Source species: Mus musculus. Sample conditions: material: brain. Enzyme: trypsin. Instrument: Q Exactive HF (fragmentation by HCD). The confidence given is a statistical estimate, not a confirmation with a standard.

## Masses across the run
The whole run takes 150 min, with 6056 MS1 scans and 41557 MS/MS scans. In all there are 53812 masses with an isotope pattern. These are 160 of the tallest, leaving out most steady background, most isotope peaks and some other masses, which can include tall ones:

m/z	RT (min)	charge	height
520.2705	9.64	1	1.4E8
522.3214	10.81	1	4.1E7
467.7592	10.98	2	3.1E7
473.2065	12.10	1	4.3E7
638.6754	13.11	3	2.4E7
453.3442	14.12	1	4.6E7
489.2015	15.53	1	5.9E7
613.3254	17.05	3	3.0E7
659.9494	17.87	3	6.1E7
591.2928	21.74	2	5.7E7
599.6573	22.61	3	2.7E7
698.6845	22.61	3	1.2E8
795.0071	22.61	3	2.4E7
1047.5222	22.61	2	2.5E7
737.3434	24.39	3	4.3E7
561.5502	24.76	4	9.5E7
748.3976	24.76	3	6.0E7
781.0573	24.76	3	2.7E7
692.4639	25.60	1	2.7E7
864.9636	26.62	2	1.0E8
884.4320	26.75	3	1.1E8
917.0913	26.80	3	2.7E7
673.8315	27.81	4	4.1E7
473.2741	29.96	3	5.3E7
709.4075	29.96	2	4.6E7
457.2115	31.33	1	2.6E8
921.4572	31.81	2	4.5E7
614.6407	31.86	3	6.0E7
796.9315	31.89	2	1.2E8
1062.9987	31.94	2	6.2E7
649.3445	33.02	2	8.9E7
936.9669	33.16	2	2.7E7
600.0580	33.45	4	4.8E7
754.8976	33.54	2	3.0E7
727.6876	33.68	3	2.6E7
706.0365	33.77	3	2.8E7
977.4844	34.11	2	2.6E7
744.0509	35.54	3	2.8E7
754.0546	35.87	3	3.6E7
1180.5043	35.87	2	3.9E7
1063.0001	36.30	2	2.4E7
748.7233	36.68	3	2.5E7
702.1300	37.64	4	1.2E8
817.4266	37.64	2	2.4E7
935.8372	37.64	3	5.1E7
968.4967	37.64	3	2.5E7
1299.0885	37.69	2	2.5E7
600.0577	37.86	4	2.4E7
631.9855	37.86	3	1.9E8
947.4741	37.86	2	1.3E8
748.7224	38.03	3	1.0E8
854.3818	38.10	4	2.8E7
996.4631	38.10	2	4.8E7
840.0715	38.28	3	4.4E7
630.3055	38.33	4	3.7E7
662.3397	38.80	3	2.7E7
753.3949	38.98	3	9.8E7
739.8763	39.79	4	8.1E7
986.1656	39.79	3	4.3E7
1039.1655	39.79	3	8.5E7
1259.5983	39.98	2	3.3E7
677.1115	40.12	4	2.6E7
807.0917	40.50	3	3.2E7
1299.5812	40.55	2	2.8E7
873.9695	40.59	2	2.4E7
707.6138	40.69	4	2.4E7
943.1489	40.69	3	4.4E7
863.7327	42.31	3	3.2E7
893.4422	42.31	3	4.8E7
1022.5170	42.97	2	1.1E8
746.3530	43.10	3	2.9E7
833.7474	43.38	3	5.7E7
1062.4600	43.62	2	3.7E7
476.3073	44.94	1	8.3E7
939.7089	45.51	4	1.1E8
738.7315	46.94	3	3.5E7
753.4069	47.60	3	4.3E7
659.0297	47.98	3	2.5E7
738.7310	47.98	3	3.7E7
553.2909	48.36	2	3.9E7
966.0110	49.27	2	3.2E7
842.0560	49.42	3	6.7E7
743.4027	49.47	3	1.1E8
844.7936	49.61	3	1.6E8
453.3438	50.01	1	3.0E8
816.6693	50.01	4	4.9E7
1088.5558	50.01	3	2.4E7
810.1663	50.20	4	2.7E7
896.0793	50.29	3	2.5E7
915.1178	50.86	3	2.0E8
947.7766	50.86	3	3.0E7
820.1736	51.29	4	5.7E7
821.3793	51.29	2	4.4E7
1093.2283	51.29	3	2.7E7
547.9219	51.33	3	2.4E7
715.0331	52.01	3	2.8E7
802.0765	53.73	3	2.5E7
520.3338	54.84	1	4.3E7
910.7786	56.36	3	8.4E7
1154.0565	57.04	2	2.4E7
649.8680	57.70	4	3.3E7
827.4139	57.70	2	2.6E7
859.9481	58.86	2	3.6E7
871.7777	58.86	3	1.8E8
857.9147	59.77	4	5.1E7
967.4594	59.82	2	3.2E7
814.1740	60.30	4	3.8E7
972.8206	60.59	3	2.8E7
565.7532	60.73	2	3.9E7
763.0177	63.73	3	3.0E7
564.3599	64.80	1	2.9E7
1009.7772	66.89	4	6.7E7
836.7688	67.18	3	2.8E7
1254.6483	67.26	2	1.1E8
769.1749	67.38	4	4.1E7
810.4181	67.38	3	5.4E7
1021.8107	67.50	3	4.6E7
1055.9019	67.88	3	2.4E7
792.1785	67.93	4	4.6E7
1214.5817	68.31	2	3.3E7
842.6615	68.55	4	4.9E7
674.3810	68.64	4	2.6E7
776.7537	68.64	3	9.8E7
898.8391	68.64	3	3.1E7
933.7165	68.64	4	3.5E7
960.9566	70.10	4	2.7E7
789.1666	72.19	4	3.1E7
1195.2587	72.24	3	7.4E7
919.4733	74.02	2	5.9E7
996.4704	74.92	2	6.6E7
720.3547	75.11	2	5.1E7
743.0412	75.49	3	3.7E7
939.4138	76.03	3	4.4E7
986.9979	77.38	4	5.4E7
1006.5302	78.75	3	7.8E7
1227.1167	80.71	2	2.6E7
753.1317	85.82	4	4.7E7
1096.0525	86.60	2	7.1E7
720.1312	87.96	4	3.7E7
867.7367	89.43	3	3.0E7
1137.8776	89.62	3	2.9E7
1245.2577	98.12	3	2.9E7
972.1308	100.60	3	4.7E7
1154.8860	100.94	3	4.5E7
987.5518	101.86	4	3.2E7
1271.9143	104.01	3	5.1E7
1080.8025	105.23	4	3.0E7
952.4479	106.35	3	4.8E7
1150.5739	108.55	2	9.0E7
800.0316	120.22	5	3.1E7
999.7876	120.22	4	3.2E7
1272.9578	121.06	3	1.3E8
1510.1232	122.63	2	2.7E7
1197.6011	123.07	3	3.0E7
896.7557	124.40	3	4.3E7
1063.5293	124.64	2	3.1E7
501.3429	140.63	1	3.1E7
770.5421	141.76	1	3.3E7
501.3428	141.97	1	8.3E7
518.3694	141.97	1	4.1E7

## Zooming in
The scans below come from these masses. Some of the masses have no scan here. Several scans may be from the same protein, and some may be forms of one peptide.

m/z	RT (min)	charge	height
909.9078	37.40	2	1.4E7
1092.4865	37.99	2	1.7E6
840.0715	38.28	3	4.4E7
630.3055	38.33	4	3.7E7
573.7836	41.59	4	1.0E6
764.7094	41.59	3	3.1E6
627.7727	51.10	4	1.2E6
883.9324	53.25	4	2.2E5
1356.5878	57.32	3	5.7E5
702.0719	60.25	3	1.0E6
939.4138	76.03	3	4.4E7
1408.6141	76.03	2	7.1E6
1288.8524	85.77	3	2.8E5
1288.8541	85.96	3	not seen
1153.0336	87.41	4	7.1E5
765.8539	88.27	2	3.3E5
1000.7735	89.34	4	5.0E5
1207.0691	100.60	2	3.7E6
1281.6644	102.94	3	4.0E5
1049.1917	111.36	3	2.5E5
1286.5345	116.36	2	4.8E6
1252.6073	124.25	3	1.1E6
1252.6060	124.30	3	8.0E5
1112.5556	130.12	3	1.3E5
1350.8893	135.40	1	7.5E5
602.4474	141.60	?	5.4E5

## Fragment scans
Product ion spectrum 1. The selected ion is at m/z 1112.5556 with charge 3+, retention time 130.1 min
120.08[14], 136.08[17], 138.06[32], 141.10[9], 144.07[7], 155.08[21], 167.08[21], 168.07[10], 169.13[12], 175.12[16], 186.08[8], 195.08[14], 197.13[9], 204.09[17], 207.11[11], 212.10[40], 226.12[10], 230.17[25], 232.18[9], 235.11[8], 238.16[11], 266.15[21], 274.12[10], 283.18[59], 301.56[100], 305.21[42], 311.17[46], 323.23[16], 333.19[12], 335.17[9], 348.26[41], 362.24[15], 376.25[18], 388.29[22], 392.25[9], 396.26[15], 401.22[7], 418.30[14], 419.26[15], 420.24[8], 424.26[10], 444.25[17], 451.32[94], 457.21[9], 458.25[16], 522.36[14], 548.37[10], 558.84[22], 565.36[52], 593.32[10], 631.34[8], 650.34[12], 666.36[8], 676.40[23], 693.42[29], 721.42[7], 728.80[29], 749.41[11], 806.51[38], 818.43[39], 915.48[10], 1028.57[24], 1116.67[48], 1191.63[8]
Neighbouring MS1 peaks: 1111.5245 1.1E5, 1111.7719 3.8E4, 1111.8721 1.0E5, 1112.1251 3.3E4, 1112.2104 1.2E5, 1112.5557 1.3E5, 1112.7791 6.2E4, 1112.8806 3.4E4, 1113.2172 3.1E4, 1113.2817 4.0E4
Likeliest peptide: [+304.2071]-NSSGVS[+79.9663]PLYS[+79.9663]PVSFC[+58.0055]GIPGGVLQNK[+304.2071] isolated at M+2
Confidence in the match: moderate, 80%
Next best: [+304.2071]-NSSGVS[+79.9663]PLYSPVS[+79.9663]FC[+58.0055]GIPGGVLQNK[+304.2071] isolated at M+2, very weak, 10%
The site of the modification is ambiguous.
Marked peaks (top candidate): 120.08 is immonium F, 136.08 is immonium Y, 212.10 is int. PGG, 305.21 is intact tag, 311.17 is int. PGGV, 419.26 is b1, 424.26 is int. PGGVL, 451.32 is y1, 558.84 is y8++, 565.36 is y2, 593.32 is b3, 650.34 is b4, 676.40 is y3-NH3, 693.42 is y3, 721.42 is a5, 749.41 is b5, 806.51 is y4, 818.43 is b6-H3PO4, 915.48 is b7-H3PO4, 1028.57 is b8-H3PO4, 1116.67 is y8, 1191.63 is b9-H3PO4

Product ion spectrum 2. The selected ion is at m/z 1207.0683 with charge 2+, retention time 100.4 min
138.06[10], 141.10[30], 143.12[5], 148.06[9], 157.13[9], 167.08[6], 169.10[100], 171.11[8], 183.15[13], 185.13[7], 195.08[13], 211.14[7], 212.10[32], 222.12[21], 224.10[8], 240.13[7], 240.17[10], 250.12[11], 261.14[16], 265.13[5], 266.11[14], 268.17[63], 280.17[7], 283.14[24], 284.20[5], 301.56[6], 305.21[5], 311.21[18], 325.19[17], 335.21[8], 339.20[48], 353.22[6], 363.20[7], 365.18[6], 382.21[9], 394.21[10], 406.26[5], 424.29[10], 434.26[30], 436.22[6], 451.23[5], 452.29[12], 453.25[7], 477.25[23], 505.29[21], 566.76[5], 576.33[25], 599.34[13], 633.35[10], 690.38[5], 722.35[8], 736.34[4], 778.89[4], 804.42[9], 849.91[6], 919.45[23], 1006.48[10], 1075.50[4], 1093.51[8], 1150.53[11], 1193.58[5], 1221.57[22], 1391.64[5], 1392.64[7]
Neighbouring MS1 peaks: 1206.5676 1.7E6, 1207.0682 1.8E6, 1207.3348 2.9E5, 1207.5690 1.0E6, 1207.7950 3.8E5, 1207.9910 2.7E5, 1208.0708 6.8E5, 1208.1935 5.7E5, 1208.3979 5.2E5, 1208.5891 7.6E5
Likeliest peptide: (tmtpro)-EAAGGNDSSGATS(ph)PINPAVALE isolated at M+1
Confidence in the match: strong, 90%
Next best: (tmtpro)-EAAGGNDSSGAT(ph)SPINPAVALE isolated at M+1, very weak, 10%
The site of the modification is ambiguous.
Marked peaks (top candidate): 148.06 is y1, 261.14 is y2, 268.17 is int. PAV, 283.14 is int. NPA, 284.20 is int. VAL, 305.21 is intact tag, 325.19 is int. PIN, 339.20 is int. PAVA, 382.21 is int. NPAV, 406.26 is a1, 434.26 is b1, 452.29 is int. PAVAL, 505.29 is b2, 576.33 is b3, 599.34 is y6, 633.35 is b4, 690.38 is b5, 804.42 is b6, 919.45 is b7, 1006.48 is b8, 1075.50 is b9-H2O, 1093.51 is b9, 1150.53 is b10, 1193.58 is a11, 1221.57 is b11, 1391.64 is b13-H3PO4, 1392.64 is b13-H3PO4 isotope

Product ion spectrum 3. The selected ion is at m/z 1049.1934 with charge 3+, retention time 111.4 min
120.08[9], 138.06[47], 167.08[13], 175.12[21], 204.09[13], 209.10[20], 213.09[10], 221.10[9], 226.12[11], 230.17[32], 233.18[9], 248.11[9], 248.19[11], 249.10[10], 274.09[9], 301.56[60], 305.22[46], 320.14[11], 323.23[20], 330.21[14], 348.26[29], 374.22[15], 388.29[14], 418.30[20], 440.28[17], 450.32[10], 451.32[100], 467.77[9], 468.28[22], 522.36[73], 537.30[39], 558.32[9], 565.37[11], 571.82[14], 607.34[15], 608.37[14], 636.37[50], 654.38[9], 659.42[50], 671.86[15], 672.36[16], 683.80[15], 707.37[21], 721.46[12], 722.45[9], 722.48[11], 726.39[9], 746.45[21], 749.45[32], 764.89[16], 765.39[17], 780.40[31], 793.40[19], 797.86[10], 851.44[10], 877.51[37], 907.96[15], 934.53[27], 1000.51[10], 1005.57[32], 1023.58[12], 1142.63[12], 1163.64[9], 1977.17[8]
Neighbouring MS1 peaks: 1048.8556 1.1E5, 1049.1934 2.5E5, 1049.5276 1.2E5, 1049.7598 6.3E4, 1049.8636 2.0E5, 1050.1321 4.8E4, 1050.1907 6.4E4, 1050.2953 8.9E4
Likeliest peptide: (tmtpro)-YS(ph)VLQQHAEADGVEALDSTSHAK(tmtpro) isolated at M+1
Confidence in the match: very strong, 99%
Next best: n/a
Marked peaks: 209.10 is int. HA, 305.22 is intact tag, 330.21 is y3++, 440.28 is a1, 451.32 is y1, 467.77 is y6++, 468.28 is b1, 522.36 is y2, 537.30 is b2-H3PO4, 571.82 is b7-H3PO4++, 607.34 is b8-H3PO4++, 636.37 is b3-H3PO4, 659.42 is y3, 671.86 is b9-H3PO4++, 672.36 is b9-H3PO4++ isotope, 707.37 is b10-H3PO4++, 746.45 is y4, 749.45 is b4-H3PO4, 764.89 is b11-H3PO4++, 765.39 is b11-H3PO4++ isotope, 793.40 is b12-H3PO4++, 877.51 is b5-H3PO4, 934.53 is y6, 1005.57 is b6-H3PO4, 1142.63 is b7-H3PO4

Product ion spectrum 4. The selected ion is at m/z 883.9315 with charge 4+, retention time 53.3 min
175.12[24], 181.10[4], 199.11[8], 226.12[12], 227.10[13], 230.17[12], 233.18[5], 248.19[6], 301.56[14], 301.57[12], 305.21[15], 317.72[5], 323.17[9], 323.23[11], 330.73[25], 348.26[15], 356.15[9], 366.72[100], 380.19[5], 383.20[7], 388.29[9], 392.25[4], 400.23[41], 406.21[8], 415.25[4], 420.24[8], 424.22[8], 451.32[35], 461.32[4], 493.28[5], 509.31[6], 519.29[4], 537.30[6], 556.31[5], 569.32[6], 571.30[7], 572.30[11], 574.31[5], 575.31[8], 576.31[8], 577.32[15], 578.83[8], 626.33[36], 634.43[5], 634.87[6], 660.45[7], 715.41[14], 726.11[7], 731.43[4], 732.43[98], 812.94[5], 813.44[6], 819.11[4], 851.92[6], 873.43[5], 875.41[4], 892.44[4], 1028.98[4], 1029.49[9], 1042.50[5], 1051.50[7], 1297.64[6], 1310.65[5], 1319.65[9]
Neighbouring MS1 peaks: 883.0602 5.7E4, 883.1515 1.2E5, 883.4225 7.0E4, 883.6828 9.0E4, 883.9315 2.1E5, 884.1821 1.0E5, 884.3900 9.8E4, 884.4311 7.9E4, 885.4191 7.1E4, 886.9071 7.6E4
Likeliest peptide: none found

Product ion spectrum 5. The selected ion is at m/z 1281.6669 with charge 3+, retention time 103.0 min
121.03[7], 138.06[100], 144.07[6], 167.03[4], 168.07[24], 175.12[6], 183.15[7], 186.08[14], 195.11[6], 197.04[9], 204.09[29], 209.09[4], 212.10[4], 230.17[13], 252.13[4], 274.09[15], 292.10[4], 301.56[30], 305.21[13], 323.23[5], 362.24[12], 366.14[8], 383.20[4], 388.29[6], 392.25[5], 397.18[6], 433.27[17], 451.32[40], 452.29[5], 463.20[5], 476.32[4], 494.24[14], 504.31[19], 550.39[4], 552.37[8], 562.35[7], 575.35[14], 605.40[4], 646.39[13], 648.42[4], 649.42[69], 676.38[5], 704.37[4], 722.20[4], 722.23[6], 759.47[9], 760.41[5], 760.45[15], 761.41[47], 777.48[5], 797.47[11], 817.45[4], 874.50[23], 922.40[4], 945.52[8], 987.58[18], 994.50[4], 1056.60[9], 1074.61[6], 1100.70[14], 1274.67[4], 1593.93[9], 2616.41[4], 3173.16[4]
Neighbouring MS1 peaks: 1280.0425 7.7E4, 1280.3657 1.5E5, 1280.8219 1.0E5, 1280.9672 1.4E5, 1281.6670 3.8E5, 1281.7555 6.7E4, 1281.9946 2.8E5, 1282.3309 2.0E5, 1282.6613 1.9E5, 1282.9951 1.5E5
Likeliest peptide: (tmtpro)-GAAAADLLSSS(ph)PESQHGGTQPPGGGQPLLQPTK(tmtpro)
Confidence in the match: weak, 60%
Next best: (tmtpro)-GAAAADLLSSSPES(ph)QHGGTQPPGGGQPLLQPTK(tmtpro), very weak, 10%; (tmtpro)-GAAAADLLSSSPESQHGGT(ph)QPPGGGQPLLQPTK(tmtpro), very weak, 10%; (tmtpro)-GAAAADLLSS(ph)SPESQHGGTQPPGGGQPLLQPTK(tmtpro), very weak, 10%
The site of the modification is ambiguous.
Marked peaks (top candidate): 195.11 is int. PP, 212.10 is int. PGG, 252.13 is int. PPG, 305.21 is intact tag, 362.24 is b1, 397.18 is int. PGGGQ, 433.27 is b2, 451.32 is y1, 452.29 is int. QPLL, 476.32 is a3, 494.24 is int. PPGGGQ, 504.31 is b3, 552.37 is y2, 575.35 is b4, 646.39 is b5, 649.42 is y3, 759.47 is y4-H2O, 760.45 is y4-NH3, 761.41 is b6, 777.48 is y4, 797.47 is y13++, 874.50 is b7, 987.58 is b8, 1056.60 is b9-H2O, 1074.61 is b9, 1100.70 is y7, 1593.93 is y13

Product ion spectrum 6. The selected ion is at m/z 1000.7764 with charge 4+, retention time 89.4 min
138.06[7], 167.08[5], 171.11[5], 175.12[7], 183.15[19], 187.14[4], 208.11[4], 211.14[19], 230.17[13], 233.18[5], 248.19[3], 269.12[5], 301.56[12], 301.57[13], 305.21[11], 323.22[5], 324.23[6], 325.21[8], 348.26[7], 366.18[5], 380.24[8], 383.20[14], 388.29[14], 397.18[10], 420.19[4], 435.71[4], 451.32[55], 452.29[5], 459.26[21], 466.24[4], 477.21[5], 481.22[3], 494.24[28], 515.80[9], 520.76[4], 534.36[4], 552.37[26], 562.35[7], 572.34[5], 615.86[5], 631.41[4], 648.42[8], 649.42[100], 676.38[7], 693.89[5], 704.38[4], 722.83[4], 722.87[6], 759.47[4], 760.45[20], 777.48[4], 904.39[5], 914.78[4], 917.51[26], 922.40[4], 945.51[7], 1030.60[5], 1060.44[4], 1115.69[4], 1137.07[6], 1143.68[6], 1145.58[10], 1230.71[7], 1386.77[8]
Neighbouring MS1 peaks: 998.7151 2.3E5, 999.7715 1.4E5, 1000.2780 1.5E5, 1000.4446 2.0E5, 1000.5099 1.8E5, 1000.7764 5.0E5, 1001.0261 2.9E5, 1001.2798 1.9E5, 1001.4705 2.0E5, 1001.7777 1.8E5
Likeliest peptide: (tmtpro)-RGAAAADLLSSS(ph)PESQHGGTQPPGGGQPLLQPTK(tmtpro) isolated at M+1
Confidence in the match: moderate, 75%
Next best: (tmtpro)-RGAAAADLLSS(ph)SPESQHGGTQPPGGGQPLLQPTK(tmtpro) isolated at M+1, very weak, 10%
The site of the modification is ambiguous.
Marked peaks (top candidate): 183.15 is int. PL-CO, 211.14 is int. PL, 269.12 is int. PGGG, 305.21 is intact tag, 324.23 is int. PLL, 325.21 is y3++, 366.18 is int. PPGGG, 380.24 is y4-H2O++, 397.18 is int. PGGGQ, 451.32 is y1, 452.29 is int. QPLL, 459.26 is b7++, 494.24 is int. PPGGGQ, 515.80 is b8++, 534.36 is y2-H2O, 552.37 is y2, 572.34 is b9++, 615.86 is b10++, 631.41 is y3-H2O, 649.42 is y3, 693.89 is b12-H3PO4++, 759.47 is y4-H2O, 760.45 is y4-NH3, 777.48 is y4, 917.51 is b7, 1030.60 is b8, 1115.69 is a9, 1143.68 is b9, 1230.71 is b10, 1386.77 is b12-H3PO4

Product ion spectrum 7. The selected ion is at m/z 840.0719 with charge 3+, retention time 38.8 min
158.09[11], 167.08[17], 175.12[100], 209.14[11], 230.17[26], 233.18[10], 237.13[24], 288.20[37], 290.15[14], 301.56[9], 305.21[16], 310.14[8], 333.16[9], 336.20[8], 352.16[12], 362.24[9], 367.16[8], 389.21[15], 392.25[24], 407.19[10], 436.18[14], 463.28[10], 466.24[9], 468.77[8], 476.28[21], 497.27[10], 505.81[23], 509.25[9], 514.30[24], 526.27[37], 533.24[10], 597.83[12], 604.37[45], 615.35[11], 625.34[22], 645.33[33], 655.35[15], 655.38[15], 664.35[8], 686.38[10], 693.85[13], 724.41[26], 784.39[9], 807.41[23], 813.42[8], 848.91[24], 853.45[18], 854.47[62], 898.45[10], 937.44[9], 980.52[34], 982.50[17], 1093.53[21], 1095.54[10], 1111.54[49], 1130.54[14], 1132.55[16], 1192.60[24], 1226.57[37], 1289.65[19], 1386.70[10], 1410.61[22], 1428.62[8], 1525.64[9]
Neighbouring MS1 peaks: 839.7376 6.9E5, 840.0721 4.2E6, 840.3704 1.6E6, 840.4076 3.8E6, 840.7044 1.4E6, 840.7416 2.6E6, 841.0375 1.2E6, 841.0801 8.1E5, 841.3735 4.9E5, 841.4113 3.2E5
Likeliest peptide: (tmtpro)-SAK(tmtpro)DS(ph)DDEEEVVHVDR
Confidence in the match: very strong, 99%
Next best: n/a
Marked peaks: 158.09 is y1-NH3, 175.12 is y1, 209.14 is int. VH-CO, 237.13 is int. VH, 290.15 is y2, 305.21 is intact tag, 336.20 is int. VVH, 352.16 is int. HVD, 389.21 is y3, 392.25 is b1, 463.28 is b2, 505.81 is b4++, 509.25 is y4-NH3, 526.27 is y4, 597.83 is b6-H3PO4++, 625.34 is y5, 655.35 is b7-H3PO4++, 724.41 is y6, 784.39 is b9-H3PO4++, 807.41 is precursor-H3PO4+++, 848.91 is b10-H3PO4++, 853.45 is y7, 898.45 is b11-H3PO4++, 982.50 is y8, 1093.53 is y9-H2O, 1111.54 is y9, 1226.57 is y10, 1410.61 is y12-H3PO4, 1525.64 is y13-H3PO4

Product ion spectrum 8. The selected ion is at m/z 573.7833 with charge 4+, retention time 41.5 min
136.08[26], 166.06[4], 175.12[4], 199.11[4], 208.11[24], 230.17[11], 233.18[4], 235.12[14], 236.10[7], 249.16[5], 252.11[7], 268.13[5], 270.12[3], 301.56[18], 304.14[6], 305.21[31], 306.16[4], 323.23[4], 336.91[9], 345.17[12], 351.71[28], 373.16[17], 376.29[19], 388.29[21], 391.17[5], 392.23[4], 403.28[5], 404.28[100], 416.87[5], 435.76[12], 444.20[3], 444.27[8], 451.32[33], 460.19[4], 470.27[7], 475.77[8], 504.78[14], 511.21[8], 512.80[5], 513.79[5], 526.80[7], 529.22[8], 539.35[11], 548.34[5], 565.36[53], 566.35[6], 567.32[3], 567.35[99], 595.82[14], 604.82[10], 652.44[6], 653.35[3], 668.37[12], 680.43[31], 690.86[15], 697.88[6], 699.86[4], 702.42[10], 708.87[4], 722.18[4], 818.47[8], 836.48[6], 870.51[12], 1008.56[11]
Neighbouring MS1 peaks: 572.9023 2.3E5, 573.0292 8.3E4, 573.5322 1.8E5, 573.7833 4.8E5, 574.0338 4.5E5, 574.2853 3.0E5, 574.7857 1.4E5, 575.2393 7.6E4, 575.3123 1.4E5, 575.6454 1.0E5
Likeliest peptide: (tmtpro)-VYISS(ph)PHSS(ph)PAHNK(tmtpro)
Confidence in the match: moderate, 80%
Next best: (tmtpro)-VYIS(ph)SPHSS(ph)PAHNK(tmtpro), very weak, 15%
The site of the modification is ambiguous.
Marked peaks (top candidate): 136.08 is immonium Y, 235.12 is int. PH, 252.11 is int. HN, 305.21 is intact tag, 306.16 is int. PAH, 351.71 is y3++, 376.29 is a1, 404.28 is b1, 435.76 is y5++, 451.32 is y1, 470.27 is y6-H3PO4++, 513.79 is y7-H3PO4++, 539.35 is a2, 548.34 is y2-NH3, 565.36 is y2, 567.35 is b2, 652.44 is a3, 680.43 is b3, 702.42 is y3, 836.48 is b5-H3PO4, 870.51 is y5

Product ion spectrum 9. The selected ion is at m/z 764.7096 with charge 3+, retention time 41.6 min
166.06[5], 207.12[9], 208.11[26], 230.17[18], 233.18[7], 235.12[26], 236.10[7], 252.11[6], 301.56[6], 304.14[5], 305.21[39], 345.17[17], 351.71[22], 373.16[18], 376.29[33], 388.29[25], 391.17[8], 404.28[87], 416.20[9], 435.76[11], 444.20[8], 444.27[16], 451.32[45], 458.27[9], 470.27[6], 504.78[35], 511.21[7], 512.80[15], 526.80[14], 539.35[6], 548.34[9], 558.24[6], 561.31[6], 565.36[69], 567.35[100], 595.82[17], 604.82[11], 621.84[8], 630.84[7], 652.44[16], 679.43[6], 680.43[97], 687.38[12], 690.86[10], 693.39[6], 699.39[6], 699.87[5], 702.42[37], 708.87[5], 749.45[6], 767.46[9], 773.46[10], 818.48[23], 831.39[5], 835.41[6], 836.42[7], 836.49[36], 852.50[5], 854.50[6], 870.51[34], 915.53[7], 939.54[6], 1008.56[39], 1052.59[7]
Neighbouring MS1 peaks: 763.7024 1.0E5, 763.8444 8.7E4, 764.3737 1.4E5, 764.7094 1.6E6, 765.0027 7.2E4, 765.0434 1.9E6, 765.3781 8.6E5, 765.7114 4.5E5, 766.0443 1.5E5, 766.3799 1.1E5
Likeliest peptide: (tmtpro)-VYISS(ph)PHSS(ph)PAHNK(tmtpro)
Confidence in the match: moderate, 65%
Next best: (tmtpro)-VYISSPHS(ph)S(ph)PAHNK(tmtpro), very weak, 35%
The site of the modification is ambiguous.
Marked peaks (top candidate): 207.12 is int. PH-CO, 235.12 is int. PH, 252.11 is int. HN, 305.21 is intact tag, 351.71 is y3++, 376.29 is a1, 404.28 is b1, 435.76 is y5++, 451.32 is y1, 470.27 is y6-H3PO4++, 539.35 is a2, 548.34 is y2-NH3, 565.36 is y2, 567.35 is b2, 630.84 is y9-H3PO4++, 652.44 is a3, 680.43 is b3, 702.42 is y3, 749.45 is b4-H2O, 767.46 is b4, 773.46 is y4, 836.49 is b5-H3PO4, 870.51 is y5, 939.54 is y6-H3PO4

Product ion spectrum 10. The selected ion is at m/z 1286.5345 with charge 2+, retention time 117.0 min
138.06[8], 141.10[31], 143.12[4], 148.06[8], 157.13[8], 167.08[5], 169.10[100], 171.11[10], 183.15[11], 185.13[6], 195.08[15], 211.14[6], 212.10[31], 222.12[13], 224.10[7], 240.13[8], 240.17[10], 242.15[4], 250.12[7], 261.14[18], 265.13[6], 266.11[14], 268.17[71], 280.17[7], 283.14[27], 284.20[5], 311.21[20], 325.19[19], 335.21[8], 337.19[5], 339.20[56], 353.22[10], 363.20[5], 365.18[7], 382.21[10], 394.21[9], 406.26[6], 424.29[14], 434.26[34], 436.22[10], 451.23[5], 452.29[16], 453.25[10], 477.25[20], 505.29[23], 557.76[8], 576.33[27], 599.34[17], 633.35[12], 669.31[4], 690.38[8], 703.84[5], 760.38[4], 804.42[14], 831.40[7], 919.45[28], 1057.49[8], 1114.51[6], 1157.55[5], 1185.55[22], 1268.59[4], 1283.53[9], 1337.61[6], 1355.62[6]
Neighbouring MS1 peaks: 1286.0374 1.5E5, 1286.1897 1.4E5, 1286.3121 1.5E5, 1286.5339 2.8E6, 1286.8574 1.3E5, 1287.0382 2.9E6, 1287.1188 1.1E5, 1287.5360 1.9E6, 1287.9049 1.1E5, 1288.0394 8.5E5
Likeliest peptide: (tmtpro)-EAAGGNDS(ph)S(ph)GATS(ph)PINPAVALE
Confidence in the match: moderate, 80%
Next best: (tmtpro)-EAAGGNDS(ph)SGAT(ph)S(ph)PINPAVALE, very weak, 5%; (tmtpro)-EAAGGNDS(ph)S(ph)GAT(ph)SPINPAVALE, very weak, 5%
The site of the modification is ambiguous.
Marked peaks (top candidate): 148.06 is y1, 242.15 is int. AVA, 261.14 is y2, 268.17 is int. PAV, 283.14 is int. NPA, 284.20 is int. VAL, 325.19 is int. PIN, 339.20 is int. PAVA, 382.21 is int. NPAV, 406.26 is a1, 434.26 is b1, 452.29 is int. PAVAL, 505.29 is b2, 576.33 is b3, 599.34 is y6, 633.35 is b4, 690.38 is b5, 804.42 is b6, 919.45 is b7, 1283.53 is b11-H3PO4

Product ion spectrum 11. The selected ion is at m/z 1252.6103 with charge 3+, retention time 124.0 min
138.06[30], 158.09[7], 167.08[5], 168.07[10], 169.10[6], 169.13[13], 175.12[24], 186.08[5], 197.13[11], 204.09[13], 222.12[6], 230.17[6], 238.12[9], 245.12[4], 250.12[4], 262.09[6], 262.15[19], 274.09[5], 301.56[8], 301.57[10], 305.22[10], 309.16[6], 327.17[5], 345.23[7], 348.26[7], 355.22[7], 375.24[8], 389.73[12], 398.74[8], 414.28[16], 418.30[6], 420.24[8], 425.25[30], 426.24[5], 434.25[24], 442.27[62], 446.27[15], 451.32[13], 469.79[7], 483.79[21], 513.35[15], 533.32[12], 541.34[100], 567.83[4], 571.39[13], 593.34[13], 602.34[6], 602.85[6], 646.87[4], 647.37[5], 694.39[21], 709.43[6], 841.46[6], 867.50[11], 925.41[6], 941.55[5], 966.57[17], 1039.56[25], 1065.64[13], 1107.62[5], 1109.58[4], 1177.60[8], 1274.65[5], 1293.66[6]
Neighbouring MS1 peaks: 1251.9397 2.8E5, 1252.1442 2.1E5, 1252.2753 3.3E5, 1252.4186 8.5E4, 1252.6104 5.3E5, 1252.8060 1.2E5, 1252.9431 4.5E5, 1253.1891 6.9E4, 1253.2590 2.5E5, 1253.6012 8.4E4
Likeliest peptide: (tmtpro)-HVPASAVVS(ph)SAM(ox)NSAPVLGTS(ph)PSSPTFTFALSR isolated at M+2
Confidence in the match: very weak, 25%
Next best: (tmtpro)-HVPASAVVS(ph)SAM(ox)NSAPVLGTSPSS(ph)PTFTFALSR isolated at M+2, very weak, 20%; (tmtpro)-HVPASAVVS(ph)SAM(ox)NS(ph)APVLGTSPSSPTFTFALSR isolated at M+2, very weak, 15%; (tmtpro)-HVPASAVVS(ph)SAM(ox)NSAPVLGT(ph)SPSSPTFTFALSR isolated at M+2, very weak, 10%
The site of the modification is ambiguous.
Marked peaks (top candidate): 158.09 is y1-NH3, 169.10 is int. PA, 169.13 is int. VP-CO, 175.12 is y1, 197.13 is int. VP, 245.12 is y2-NH3, 262.09 is int. M(ox)N, 262.15 is y2, 305.22 is intact tag, 327.17 is int. PASA, 355.22 is b4++, 375.24 is y3, 389.73 is b5-H2O++, 398.74 is b5++, 414.28 is a1, 425.25 is b6-H2O++, 426.24 is int. PASAV, 434.25 is b6++, 442.27 is b1, 446.27 is y4, 483.79 is b7++, 513.35 is a2, 533.32 is b8++, 541.34 is b2, 567.83 is b9-H3PO4++, 593.34 is y5, 646.87 is b11-H3PO4++, 647.37 is b11-H3PO4++ isotope, 694.39 is y6, 709.43 is b4, 841.46 is y7, 867.50 is b6, 966.57 is b7, 1039.56 is y9, 1065.64 is b8

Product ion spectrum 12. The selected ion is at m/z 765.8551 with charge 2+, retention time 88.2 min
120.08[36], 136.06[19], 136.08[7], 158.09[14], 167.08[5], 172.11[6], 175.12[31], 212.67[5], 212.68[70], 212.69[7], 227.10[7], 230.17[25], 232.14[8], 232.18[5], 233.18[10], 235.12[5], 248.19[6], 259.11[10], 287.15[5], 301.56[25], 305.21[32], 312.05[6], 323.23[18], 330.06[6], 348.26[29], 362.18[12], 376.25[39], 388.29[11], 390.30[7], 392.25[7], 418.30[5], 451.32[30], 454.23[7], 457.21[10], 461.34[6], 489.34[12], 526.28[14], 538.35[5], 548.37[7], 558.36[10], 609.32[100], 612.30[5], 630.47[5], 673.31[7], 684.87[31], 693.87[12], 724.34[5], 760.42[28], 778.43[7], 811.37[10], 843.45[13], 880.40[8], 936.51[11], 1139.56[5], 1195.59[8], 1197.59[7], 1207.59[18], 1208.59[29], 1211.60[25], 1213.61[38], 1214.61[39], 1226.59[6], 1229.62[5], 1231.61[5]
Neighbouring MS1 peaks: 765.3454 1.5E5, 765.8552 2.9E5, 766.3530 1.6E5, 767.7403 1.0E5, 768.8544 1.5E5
Likeliest peptide: (tmtpro)-AIS(ph)SDM(ox)FFGR
Confidence in the match: moderate, 75%
Next best: (tmtpro)-AISS(ph)DM(ox)FFGR, very weak, 25%
The site of the modification is ambiguous.
Marked peaks (top candidate): 120.08 is immonium F, 158.09 is y1-NH3, 175.12 is y1, 232.14 is y2, 305.21 is intact tag, 348.26 is a1, 362.18 is y3-NH3, 376.25 is b1, 461.34 is a2, 489.34 is b2, 526.28 is y4, 558.36 is b3-H3PO4, 609.32 is y5-CH4SO, 673.31 is y5, 724.34 is y6-CH4SO, 760.42 is b5-H3PO4, 811.37 is y7-CH4SO

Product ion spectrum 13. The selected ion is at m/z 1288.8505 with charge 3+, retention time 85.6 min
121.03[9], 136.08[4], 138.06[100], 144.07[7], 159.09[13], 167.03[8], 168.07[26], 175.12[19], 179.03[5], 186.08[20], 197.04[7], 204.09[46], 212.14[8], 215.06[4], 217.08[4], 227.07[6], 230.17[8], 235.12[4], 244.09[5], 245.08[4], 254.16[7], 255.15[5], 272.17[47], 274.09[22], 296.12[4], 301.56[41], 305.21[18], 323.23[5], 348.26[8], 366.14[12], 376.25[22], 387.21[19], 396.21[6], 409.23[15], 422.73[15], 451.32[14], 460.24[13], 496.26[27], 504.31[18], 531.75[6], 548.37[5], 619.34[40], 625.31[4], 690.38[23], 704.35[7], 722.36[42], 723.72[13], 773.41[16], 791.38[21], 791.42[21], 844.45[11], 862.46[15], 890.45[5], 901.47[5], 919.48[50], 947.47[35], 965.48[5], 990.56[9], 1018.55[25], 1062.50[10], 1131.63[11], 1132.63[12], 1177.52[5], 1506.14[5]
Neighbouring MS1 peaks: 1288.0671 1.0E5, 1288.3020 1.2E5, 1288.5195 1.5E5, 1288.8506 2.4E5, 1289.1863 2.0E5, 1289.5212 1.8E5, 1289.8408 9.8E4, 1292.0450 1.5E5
Likeliest peptide: (tmtpro)-AQDATAGVLWNEEDT(ph)DEDEDDDGVS(ph)PESHPR isolated at M+1
Confidence in the match: weak, 50%
Next best: (tmtpro)-AQDATAGVLWN(deam)EEDT(ph)DEDEDDDGVS(ph)PESHPR, weak, 45%
The extra dalton could be deamidation or an isotope peak.
Marked peaks (top candidate): 159.09 is immonium W, 175.12 is y1, 217.08 is int. ES, 227.07 is int. ED-H2O, 235.12 is int. HP, 244.09 is int. QD, 245.08 is int. ED, 254.16 is y2-H2O, 255.15 is y2-NH3, 272.17 is y2, 305.21 is intact tag, 348.26 is a1, 376.25 is b1, 409.23 is y3, 496.26 is y4, 504.31 is b2, 531.75 is y10-H3PO4++, 619.34 is b3, 625.31 is y5, 690.38 is b4, 704.35 is y6-H2O, 722.36 is y6, 773.41 is b5-H2O, 791.38 is y7-H3PO4, 791.42 is b5, 844.45 is b6-H2O, 862.46 is b6, 890.45 is y8-H3PO4, 901.47 is b7-H2O, 919.48 is b7, 947.47 is y9-H3PO4, 990.56 is a8, 1018.55 is b8, 1062.50 is y10-H3PO4, 1131.63 is b9, 1132.63 is b9 isotope, 1177.52 is y11-H3PO4

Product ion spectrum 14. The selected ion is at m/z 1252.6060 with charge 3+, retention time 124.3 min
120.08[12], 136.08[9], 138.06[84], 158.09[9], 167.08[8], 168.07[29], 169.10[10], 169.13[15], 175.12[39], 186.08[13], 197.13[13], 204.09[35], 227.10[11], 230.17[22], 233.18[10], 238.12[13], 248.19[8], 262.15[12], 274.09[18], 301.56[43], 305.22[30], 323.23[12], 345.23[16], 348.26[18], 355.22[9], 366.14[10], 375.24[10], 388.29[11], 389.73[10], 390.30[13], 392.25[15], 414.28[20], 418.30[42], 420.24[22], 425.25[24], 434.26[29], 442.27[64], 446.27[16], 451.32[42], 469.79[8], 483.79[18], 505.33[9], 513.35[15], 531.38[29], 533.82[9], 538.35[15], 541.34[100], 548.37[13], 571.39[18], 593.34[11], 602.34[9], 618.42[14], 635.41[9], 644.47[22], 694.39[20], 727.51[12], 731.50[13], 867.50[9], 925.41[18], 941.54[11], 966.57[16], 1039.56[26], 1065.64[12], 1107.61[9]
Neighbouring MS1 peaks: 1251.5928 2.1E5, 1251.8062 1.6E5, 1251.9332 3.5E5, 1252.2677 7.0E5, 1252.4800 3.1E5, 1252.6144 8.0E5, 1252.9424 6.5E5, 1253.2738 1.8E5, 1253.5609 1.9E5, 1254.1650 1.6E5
Likeliest peptide: (tmtpro)-HVPASAVVSSAM(ox)NSAPVLGTS(ph)PSS(ph)PTFTFALSR isolated at M+2
Confidence in the match: very weak, 10%
Next best: (tmtpro)-HVPASAVVSS(ph)AM(ox)NSAPVLGTSPSS(ph)PTFTFALSR isolated at M+2, very weak, 10%; (tmtpro)-HVPASAVVS(ph)SAM(ox)NSAPVLGTSPSS(ph)PTFTFALSR isolated at M+2, very weak, 10%; (tmtpro)-HVPASAVVSSAM(ox)NS(ph)APVLGTSPSS(ph)PTFTFALSR isolated at M+2, very weak, 5%
The site of the modification is ambiguous.
Marked peaks (top candidate): 120.08 is immonium F, 158.09 is y1-NH3, 175.12 is y1, 262.15 is y2, 305.22 is intact tag, 355.22 is b4++, 375.24 is y3, 389.73 is b5-H2O++, 414.28 is a1, 425.25 is b6-H2O++, 434.26 is b6++, 442.27 is b1, 446.27 is y4, 483.79 is b7++, 513.35 is a2, 541.34 is b2, 593.34 is y5, 694.39 is y6, 867.50 is b6, 966.57 is b7, 1039.56 is y9, 1065.64 is b8

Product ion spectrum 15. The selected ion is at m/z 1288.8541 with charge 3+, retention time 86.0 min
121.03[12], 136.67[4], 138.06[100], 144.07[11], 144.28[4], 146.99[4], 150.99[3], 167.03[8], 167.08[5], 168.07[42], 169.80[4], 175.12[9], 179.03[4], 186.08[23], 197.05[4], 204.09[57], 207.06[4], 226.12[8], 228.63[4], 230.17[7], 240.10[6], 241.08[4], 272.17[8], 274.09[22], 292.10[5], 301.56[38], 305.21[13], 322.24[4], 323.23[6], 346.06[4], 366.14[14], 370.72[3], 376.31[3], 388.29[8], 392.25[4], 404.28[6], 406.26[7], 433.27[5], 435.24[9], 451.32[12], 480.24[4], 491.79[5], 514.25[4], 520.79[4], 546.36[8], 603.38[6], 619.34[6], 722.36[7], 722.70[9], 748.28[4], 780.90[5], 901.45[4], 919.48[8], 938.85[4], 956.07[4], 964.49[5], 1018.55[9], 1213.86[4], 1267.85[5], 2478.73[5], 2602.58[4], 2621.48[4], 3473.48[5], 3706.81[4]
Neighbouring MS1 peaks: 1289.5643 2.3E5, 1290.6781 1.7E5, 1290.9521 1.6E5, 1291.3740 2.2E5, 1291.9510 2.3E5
Likeliest peptide: (tmtpro)-AQDATAGVLWNEEDT(ph)DEDEDDDGVS(ph)PESHPR isolated at M+1
Confidence in the match: weak, 50%
Next best: (tmtpro)-AQDATAGVLWNEEDTDEDEDDDGVS(ph)PES(ph)HPR isolated at M+1, very weak, 5%
The site of the modification is ambiguous.
Marked peaks (top candidate): 175.12 is y1, 272.17 is y2, 305.21 is intact tag, 619.34 is b3, 722.36 is y6, 919.48 is b7, 1018.55 is b8

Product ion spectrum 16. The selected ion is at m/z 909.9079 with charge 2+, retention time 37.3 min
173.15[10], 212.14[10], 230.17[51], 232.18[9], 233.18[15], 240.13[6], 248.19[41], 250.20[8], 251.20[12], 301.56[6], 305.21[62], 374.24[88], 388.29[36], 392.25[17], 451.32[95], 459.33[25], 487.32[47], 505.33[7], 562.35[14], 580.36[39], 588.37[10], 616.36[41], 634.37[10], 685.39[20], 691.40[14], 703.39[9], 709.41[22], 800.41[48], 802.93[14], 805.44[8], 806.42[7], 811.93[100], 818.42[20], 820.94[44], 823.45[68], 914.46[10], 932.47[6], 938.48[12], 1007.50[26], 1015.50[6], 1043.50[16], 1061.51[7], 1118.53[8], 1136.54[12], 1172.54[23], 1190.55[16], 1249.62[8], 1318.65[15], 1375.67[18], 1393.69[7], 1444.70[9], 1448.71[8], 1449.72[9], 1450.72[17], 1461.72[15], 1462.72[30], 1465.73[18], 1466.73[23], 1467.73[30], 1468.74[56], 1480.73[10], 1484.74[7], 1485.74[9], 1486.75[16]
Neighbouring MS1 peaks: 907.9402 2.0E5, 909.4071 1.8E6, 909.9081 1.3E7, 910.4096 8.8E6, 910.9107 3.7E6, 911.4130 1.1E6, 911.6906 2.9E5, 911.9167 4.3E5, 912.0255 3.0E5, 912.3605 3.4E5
Likeliest peptide: (tmtpro)-S(ph)LES(ph)DNEEK(tmtpro)
Confidence in the match: very strong, 99%
Next best: n/a
Marked peaks: 305.21 is intact tag, 451.32 is y1, 487.32 is b2-H3PO4, 562.35 is y2-H2O, 580.36 is y2, 616.36 is b3-H3PO4, 691.40 is y3-H2O, 709.41 is y3, 805.44 is y4-H2O, 806.42 is y4-NH3, 823.45 is y4, 938.48 is y5, 1007.50 is y6-H3PO4, 1136.54 is y7-H3PO4, 1249.62 is y8-H3PO4

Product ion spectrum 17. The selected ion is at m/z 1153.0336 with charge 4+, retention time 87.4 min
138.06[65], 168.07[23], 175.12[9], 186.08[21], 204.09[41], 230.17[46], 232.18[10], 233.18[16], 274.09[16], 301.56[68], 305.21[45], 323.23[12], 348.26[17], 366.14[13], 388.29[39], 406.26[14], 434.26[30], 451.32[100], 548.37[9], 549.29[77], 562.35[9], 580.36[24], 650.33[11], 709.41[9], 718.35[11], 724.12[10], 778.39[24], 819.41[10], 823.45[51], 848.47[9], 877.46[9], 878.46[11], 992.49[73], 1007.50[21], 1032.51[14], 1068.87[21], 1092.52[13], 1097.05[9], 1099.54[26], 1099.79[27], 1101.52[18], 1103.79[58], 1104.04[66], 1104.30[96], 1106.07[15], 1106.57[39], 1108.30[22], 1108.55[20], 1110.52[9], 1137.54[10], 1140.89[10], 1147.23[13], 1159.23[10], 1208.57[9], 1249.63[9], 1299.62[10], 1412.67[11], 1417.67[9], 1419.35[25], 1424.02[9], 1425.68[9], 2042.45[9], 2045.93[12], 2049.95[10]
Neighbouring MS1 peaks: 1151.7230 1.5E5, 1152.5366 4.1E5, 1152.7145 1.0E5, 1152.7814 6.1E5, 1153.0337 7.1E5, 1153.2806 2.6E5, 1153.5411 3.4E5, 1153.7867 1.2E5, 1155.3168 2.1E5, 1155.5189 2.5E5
Likeliest peptide: (tmtpro)-EDTQVDSEARPMK(tmtpro)DETFGEYRS(ph)LES(ph)DNEEK(tmtpro) isolated at M+2
Confidence in the match: weak, 50%
Next best: (tmtpro)-EDTQVDSEARPMK(tmtpro)DET(ph)FGEYRSLES(ph)DNEEK(tmtpro) isolated at M+2, very weak, 25%; (tmtpro)-EDTQVDSEARPMK(tmtpro)DETFGEY(ph)RSLES(ph)DNEEK(tmtpro) isolated at M+2, very weak, 20%
The site of the modification is ambiguous.
Marked peaks (top candidate): 305.21 is intact tag, 406.26 is a1, 434.26 is b1, 451.32 is y1, 549.29 is b2, 562.35 is y2-H2O, 580.36 is y2, 650.33 is b3, 709.41 is y3, 718.35 is b10++, 778.39 is b4, 823.45 is y4, 877.46 is b5, 878.46 is b5 isotope, 992.49 is b6, 1007.50 is y6-H3PO4, 1097.05 is b14-H2O++, 1106.07 is b14++, 1106.57 is b14++ isotope, 1208.57 is b8, 1249.63 is y8-H3PO4

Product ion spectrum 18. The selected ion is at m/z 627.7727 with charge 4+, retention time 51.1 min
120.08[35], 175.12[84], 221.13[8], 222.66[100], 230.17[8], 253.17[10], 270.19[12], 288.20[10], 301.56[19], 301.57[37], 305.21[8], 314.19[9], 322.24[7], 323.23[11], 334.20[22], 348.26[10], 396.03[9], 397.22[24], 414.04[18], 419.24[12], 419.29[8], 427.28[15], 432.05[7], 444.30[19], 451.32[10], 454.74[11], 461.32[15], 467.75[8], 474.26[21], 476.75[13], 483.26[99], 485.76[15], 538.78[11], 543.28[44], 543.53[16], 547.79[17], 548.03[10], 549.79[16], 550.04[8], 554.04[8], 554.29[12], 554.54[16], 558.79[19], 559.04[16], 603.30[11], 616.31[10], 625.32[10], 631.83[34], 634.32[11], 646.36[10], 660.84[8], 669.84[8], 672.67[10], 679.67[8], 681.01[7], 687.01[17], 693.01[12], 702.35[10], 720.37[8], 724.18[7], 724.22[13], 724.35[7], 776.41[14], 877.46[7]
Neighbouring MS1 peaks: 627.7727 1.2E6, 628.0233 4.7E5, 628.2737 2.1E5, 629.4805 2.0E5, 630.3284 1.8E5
Likeliest peptide: (tmtpro)-RHS(ph)TS(ph)DLS(ph)DATFSDIRR
Confidence in the match: weak, 45%
Next best: (tmtpro)-RHS(ph)T(ph)SDLS(ph)DATFSDIRR, very weak, 20%; (tmtpro)-RHS(ph)TSDLS(ph)DAT(ph)FSDIRR, very weak, 10%; (tmtpro)-RHS(ph)T(ph)S(ph)DLSDATFSDIRR, very weak, 5%
The site of the modification is ambiguous.
Marked peaks (top candidate): 120.08 is immonium F, 175.12 is y1, 222.66 is y3++, 270.19 is int. IR, 305.21 is intact tag, 314.19 is y2-NH3, 334.20 is b3-H3PO4++, 397.22 is y6++, 427.28 is y3-NH3, 444.30 is y3, 461.32 is b1, 474.26 is y8-H2O++, 483.26 is y8++, 631.83 is y11-H3PO4++, 646.36 is y5, 776.41 is y6-NH3, 877.46 is y7-NH3

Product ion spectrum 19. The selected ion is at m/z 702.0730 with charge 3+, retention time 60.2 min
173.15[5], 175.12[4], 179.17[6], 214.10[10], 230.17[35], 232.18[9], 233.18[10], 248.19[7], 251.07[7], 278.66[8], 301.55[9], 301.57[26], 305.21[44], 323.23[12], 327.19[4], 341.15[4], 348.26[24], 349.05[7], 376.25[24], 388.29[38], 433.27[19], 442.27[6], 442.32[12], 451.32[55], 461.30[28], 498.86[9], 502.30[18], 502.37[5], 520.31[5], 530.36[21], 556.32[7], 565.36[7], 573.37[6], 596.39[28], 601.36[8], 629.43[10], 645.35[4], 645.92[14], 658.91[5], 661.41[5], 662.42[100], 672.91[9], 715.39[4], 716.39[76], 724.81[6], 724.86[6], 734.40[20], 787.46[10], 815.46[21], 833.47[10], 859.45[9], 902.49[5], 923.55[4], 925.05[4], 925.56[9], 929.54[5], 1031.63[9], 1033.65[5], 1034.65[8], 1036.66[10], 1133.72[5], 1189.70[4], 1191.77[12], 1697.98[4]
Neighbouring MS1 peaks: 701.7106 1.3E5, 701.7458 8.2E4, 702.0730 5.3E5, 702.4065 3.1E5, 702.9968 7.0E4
Likeliest peptide: (tmtpro)-AGS(ph)VDVPK(tmtpro)PNK(tmtpro)
Confidence in the match: very strong, 99%
Next best: n/a
Marked peaks: 305.21 is intact tag, 348.26 is a1, 376.25 is b1, 433.27 is b2, 451.32 is y1, 502.30 is b3-H3PO4, 502.37 is int. PK(tmtpro)-CO, 530.36 is int. PK(tmtpro), 565.36 is y2, 596.39 is y5++, 601.36 is b4-H3PO4, 629.43 is int. VPK(tmtpro), 645.92 is y6++, 662.42 is y3, 672.91 is b8-H3PO4++, 716.39 is b5-H3PO4, 815.46 is b6-H3PO4, 1191.77 is y5

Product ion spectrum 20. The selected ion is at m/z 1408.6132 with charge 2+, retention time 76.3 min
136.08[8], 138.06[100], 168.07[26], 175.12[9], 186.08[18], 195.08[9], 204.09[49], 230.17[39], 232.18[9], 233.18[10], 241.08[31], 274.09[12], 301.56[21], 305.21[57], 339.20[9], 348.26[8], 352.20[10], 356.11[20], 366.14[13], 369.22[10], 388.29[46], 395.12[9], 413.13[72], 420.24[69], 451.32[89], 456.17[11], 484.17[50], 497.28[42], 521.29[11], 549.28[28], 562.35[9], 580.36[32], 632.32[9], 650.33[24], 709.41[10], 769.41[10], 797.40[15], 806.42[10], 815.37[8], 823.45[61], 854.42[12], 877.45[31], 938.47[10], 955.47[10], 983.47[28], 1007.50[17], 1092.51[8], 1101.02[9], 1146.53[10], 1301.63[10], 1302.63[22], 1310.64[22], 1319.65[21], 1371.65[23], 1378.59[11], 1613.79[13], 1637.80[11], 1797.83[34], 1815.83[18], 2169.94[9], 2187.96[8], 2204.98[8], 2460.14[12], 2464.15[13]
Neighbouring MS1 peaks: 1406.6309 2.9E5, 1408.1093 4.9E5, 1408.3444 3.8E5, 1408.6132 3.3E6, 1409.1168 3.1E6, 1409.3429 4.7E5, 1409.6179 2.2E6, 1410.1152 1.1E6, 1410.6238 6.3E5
Against scan 16, this peptide measures about 997.41 Da heavier. The peaks in common include scan 16's y1, y2, y3, y4 and y5.
Likeliest peptide: (tmtpro)-DETFGEYRS(ph)LES(ph)DNEEK(tmtpro)
Confidence in the match: very strong, 99%
Next best: n/a
Marked peaks: 136.08 is immonium Y, 305.21 is intact tag, 420.24 is b1, 451.32 is y1, 521.29 is a2, 549.28 is b2, 562.35 is y2-H2O, 580.36 is y2, 632.32 is b3-H2O, 650.33 is b3, 709.41 is y3, 769.41 is a4, 797.40 is b4, 806.42 is y4-NH3, 823.45 is y4, 854.42 is b5, 938.47 is y5, 955.47 is a6, 983.47 is b6, 1007.50 is y6-H3PO4, 1146.53 is b7, 1302.63 is b8, 1371.65 is b9-H3PO4, 1613.79 is b11-H3PO4

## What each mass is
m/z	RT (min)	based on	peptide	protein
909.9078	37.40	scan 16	(tmtpro)-S(ph)LES(ph)DNEEK(tmtpro)	L1cam
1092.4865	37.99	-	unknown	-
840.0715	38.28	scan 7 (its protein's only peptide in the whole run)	(tmtpro)-SAK(tmtpro)DS(ph)DDEEEVVHVDR	Stx1b (rests on one peptide)
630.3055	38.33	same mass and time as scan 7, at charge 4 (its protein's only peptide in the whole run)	(tmtpro)-SAK(tmtpro)DS(ph)DDEEEVVHVDR	Stx1b (rests on one peptide)
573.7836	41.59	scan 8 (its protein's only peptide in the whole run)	(tmtpro)-VYISS(ph)PHSS(ph)PAHNK(tmtpro) (site uncertain)	Wdr11 (rests on one peptide)
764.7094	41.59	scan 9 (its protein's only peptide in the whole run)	(tmtpro)-VYISS(ph)PHSS(ph)PAHNK(tmtpro) (site uncertain)	Wdr11 (rests on one peptide)
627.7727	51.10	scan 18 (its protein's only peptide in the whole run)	(tmtpro)-RHS(ph)TS(ph)DLS(ph)DATFSDIRR (only a guess)	Arhgap23, if the peptide is right (rests on one peptide)
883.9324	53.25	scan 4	unknown	-
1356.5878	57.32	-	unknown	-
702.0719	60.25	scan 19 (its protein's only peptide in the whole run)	(tmtpro)-AGS(ph)VDVPK(tmtpro)PNK(tmtpro)	Nop2 (rests on one peptide)
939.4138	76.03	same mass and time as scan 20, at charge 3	(tmtpro)-DETFGEYRS(ph)LES(ph)DNEEK(tmtpro)	L1cam
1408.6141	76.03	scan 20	(tmtpro)-DETFGEYRS(ph)LES(ph)DNEEK(tmtpro)	L1cam
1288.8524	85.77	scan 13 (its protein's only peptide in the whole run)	(tmtpro)-AQDATAGVLWNEEDT(ph)DEDEDDDGVS(ph)PESHPR isolated at M+1 (uncertain)	Nop2 (rests on one peptide)
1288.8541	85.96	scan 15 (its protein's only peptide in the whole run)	(tmtpro)-AQDATAGVLWNEEDT(ph)DEDEDDDGVS(ph)PESHPR isolated at M+1 (uncertain)	Nop2, if the peptide is right (rests on one peptide)
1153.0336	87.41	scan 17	(tmtpro)-EDTQVDSEARPMK(tmtpro)DETFGEYRS(ph)LES(ph)DNEEK(tmtpro) isolated at M+2 (site uncertain)	L1cam
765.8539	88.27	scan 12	(tmtpro)-AIS(ph)SDM(ox)FFGR (site uncertain)	Arfgap2
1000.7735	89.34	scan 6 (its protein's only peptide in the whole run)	(tmtpro)-RGAAAADLLSSS(ph)PESQHGGTQPPGGGQPLLQPTK(tmtpro) isolated at M+1 (site uncertain)	Ptpn23 (rests on one peptide)
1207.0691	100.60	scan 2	(tmtpro)-EAAGGNDSSGATS(ph)PINPAVALE isolated at M+1 (site uncertain)	L1cam
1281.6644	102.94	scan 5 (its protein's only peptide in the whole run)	(tmtpro)-GAAAADLLSSS(ph)PESQHGGTQPPGGGQPLLQPTK(tmtpro) (site uncertain)	Ptpn23 (rests on one peptide)
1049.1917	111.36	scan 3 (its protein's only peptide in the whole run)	(tmtpro)-YS(ph)VLQQHAEADGVEALDSTSHAK(tmtpro) isolated at M+1	Sort1 (rests on one peptide)
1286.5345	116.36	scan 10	(tmtpro)-EAAGGNDS(ph)S(ph)GATS(ph)PINPAVALE (site uncertain)	L1cam
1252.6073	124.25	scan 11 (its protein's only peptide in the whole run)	(tmtpro)-HVPASAVVS(ph)SAM(ox)NSAPVLGTS(ph)PSSPTFTFALSR isolated at M+2 (only a guess)	Arhgap23, if the peptide is right (rests on one peptide)
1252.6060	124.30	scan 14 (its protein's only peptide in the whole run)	(tmtpro)-HVPASAVVSSAM(ox)NSAPVLGTS(ph)PSS(ph)PTFTFALSR isolated at M+2 (only a guess)	Arhgap23, if the peptide is right (rests on one peptide)
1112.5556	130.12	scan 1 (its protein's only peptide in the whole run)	[+304.2071]-NSSGVS[+79.9663]PLYS[+79.9663]PVSFC[+58.0055]GIPGGVLQNK[+304.2071] isolated at M+2 (site uncertain)	Wdr11 (rests on one peptide)
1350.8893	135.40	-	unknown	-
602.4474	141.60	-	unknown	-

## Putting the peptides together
- Scans 1, 8 and 9: 2 peptides of WD repeat-containing protein 11 (Wdr11, Q8K1X1). These scans cover residues 201-214 and 396-420 of its 1223 residues.
- Scans 2, 10, 16, 17 and 20: 4 peptides of Neural cell adhesion molecule L1 (L1cam, P11627). These scans cover residues 1160-1189 and 1239-1260 of its 1260 residues.
- Scans 5 and 6: 2 peptides of Tyrosine-protein phosphatase non-receptor type 23 (Ptpn23, Q6PB44). These scans cover residues 1168-1201 of its 1692 residues.
- Scans 13 and 19: 2 peptides of 28S rRNA (cytosine-C(5))-methyltransferase (Nop2, Q922K7). These scans cover residues 57-67 and 155-185 of its 793 residues. Scan 15 may belong here too.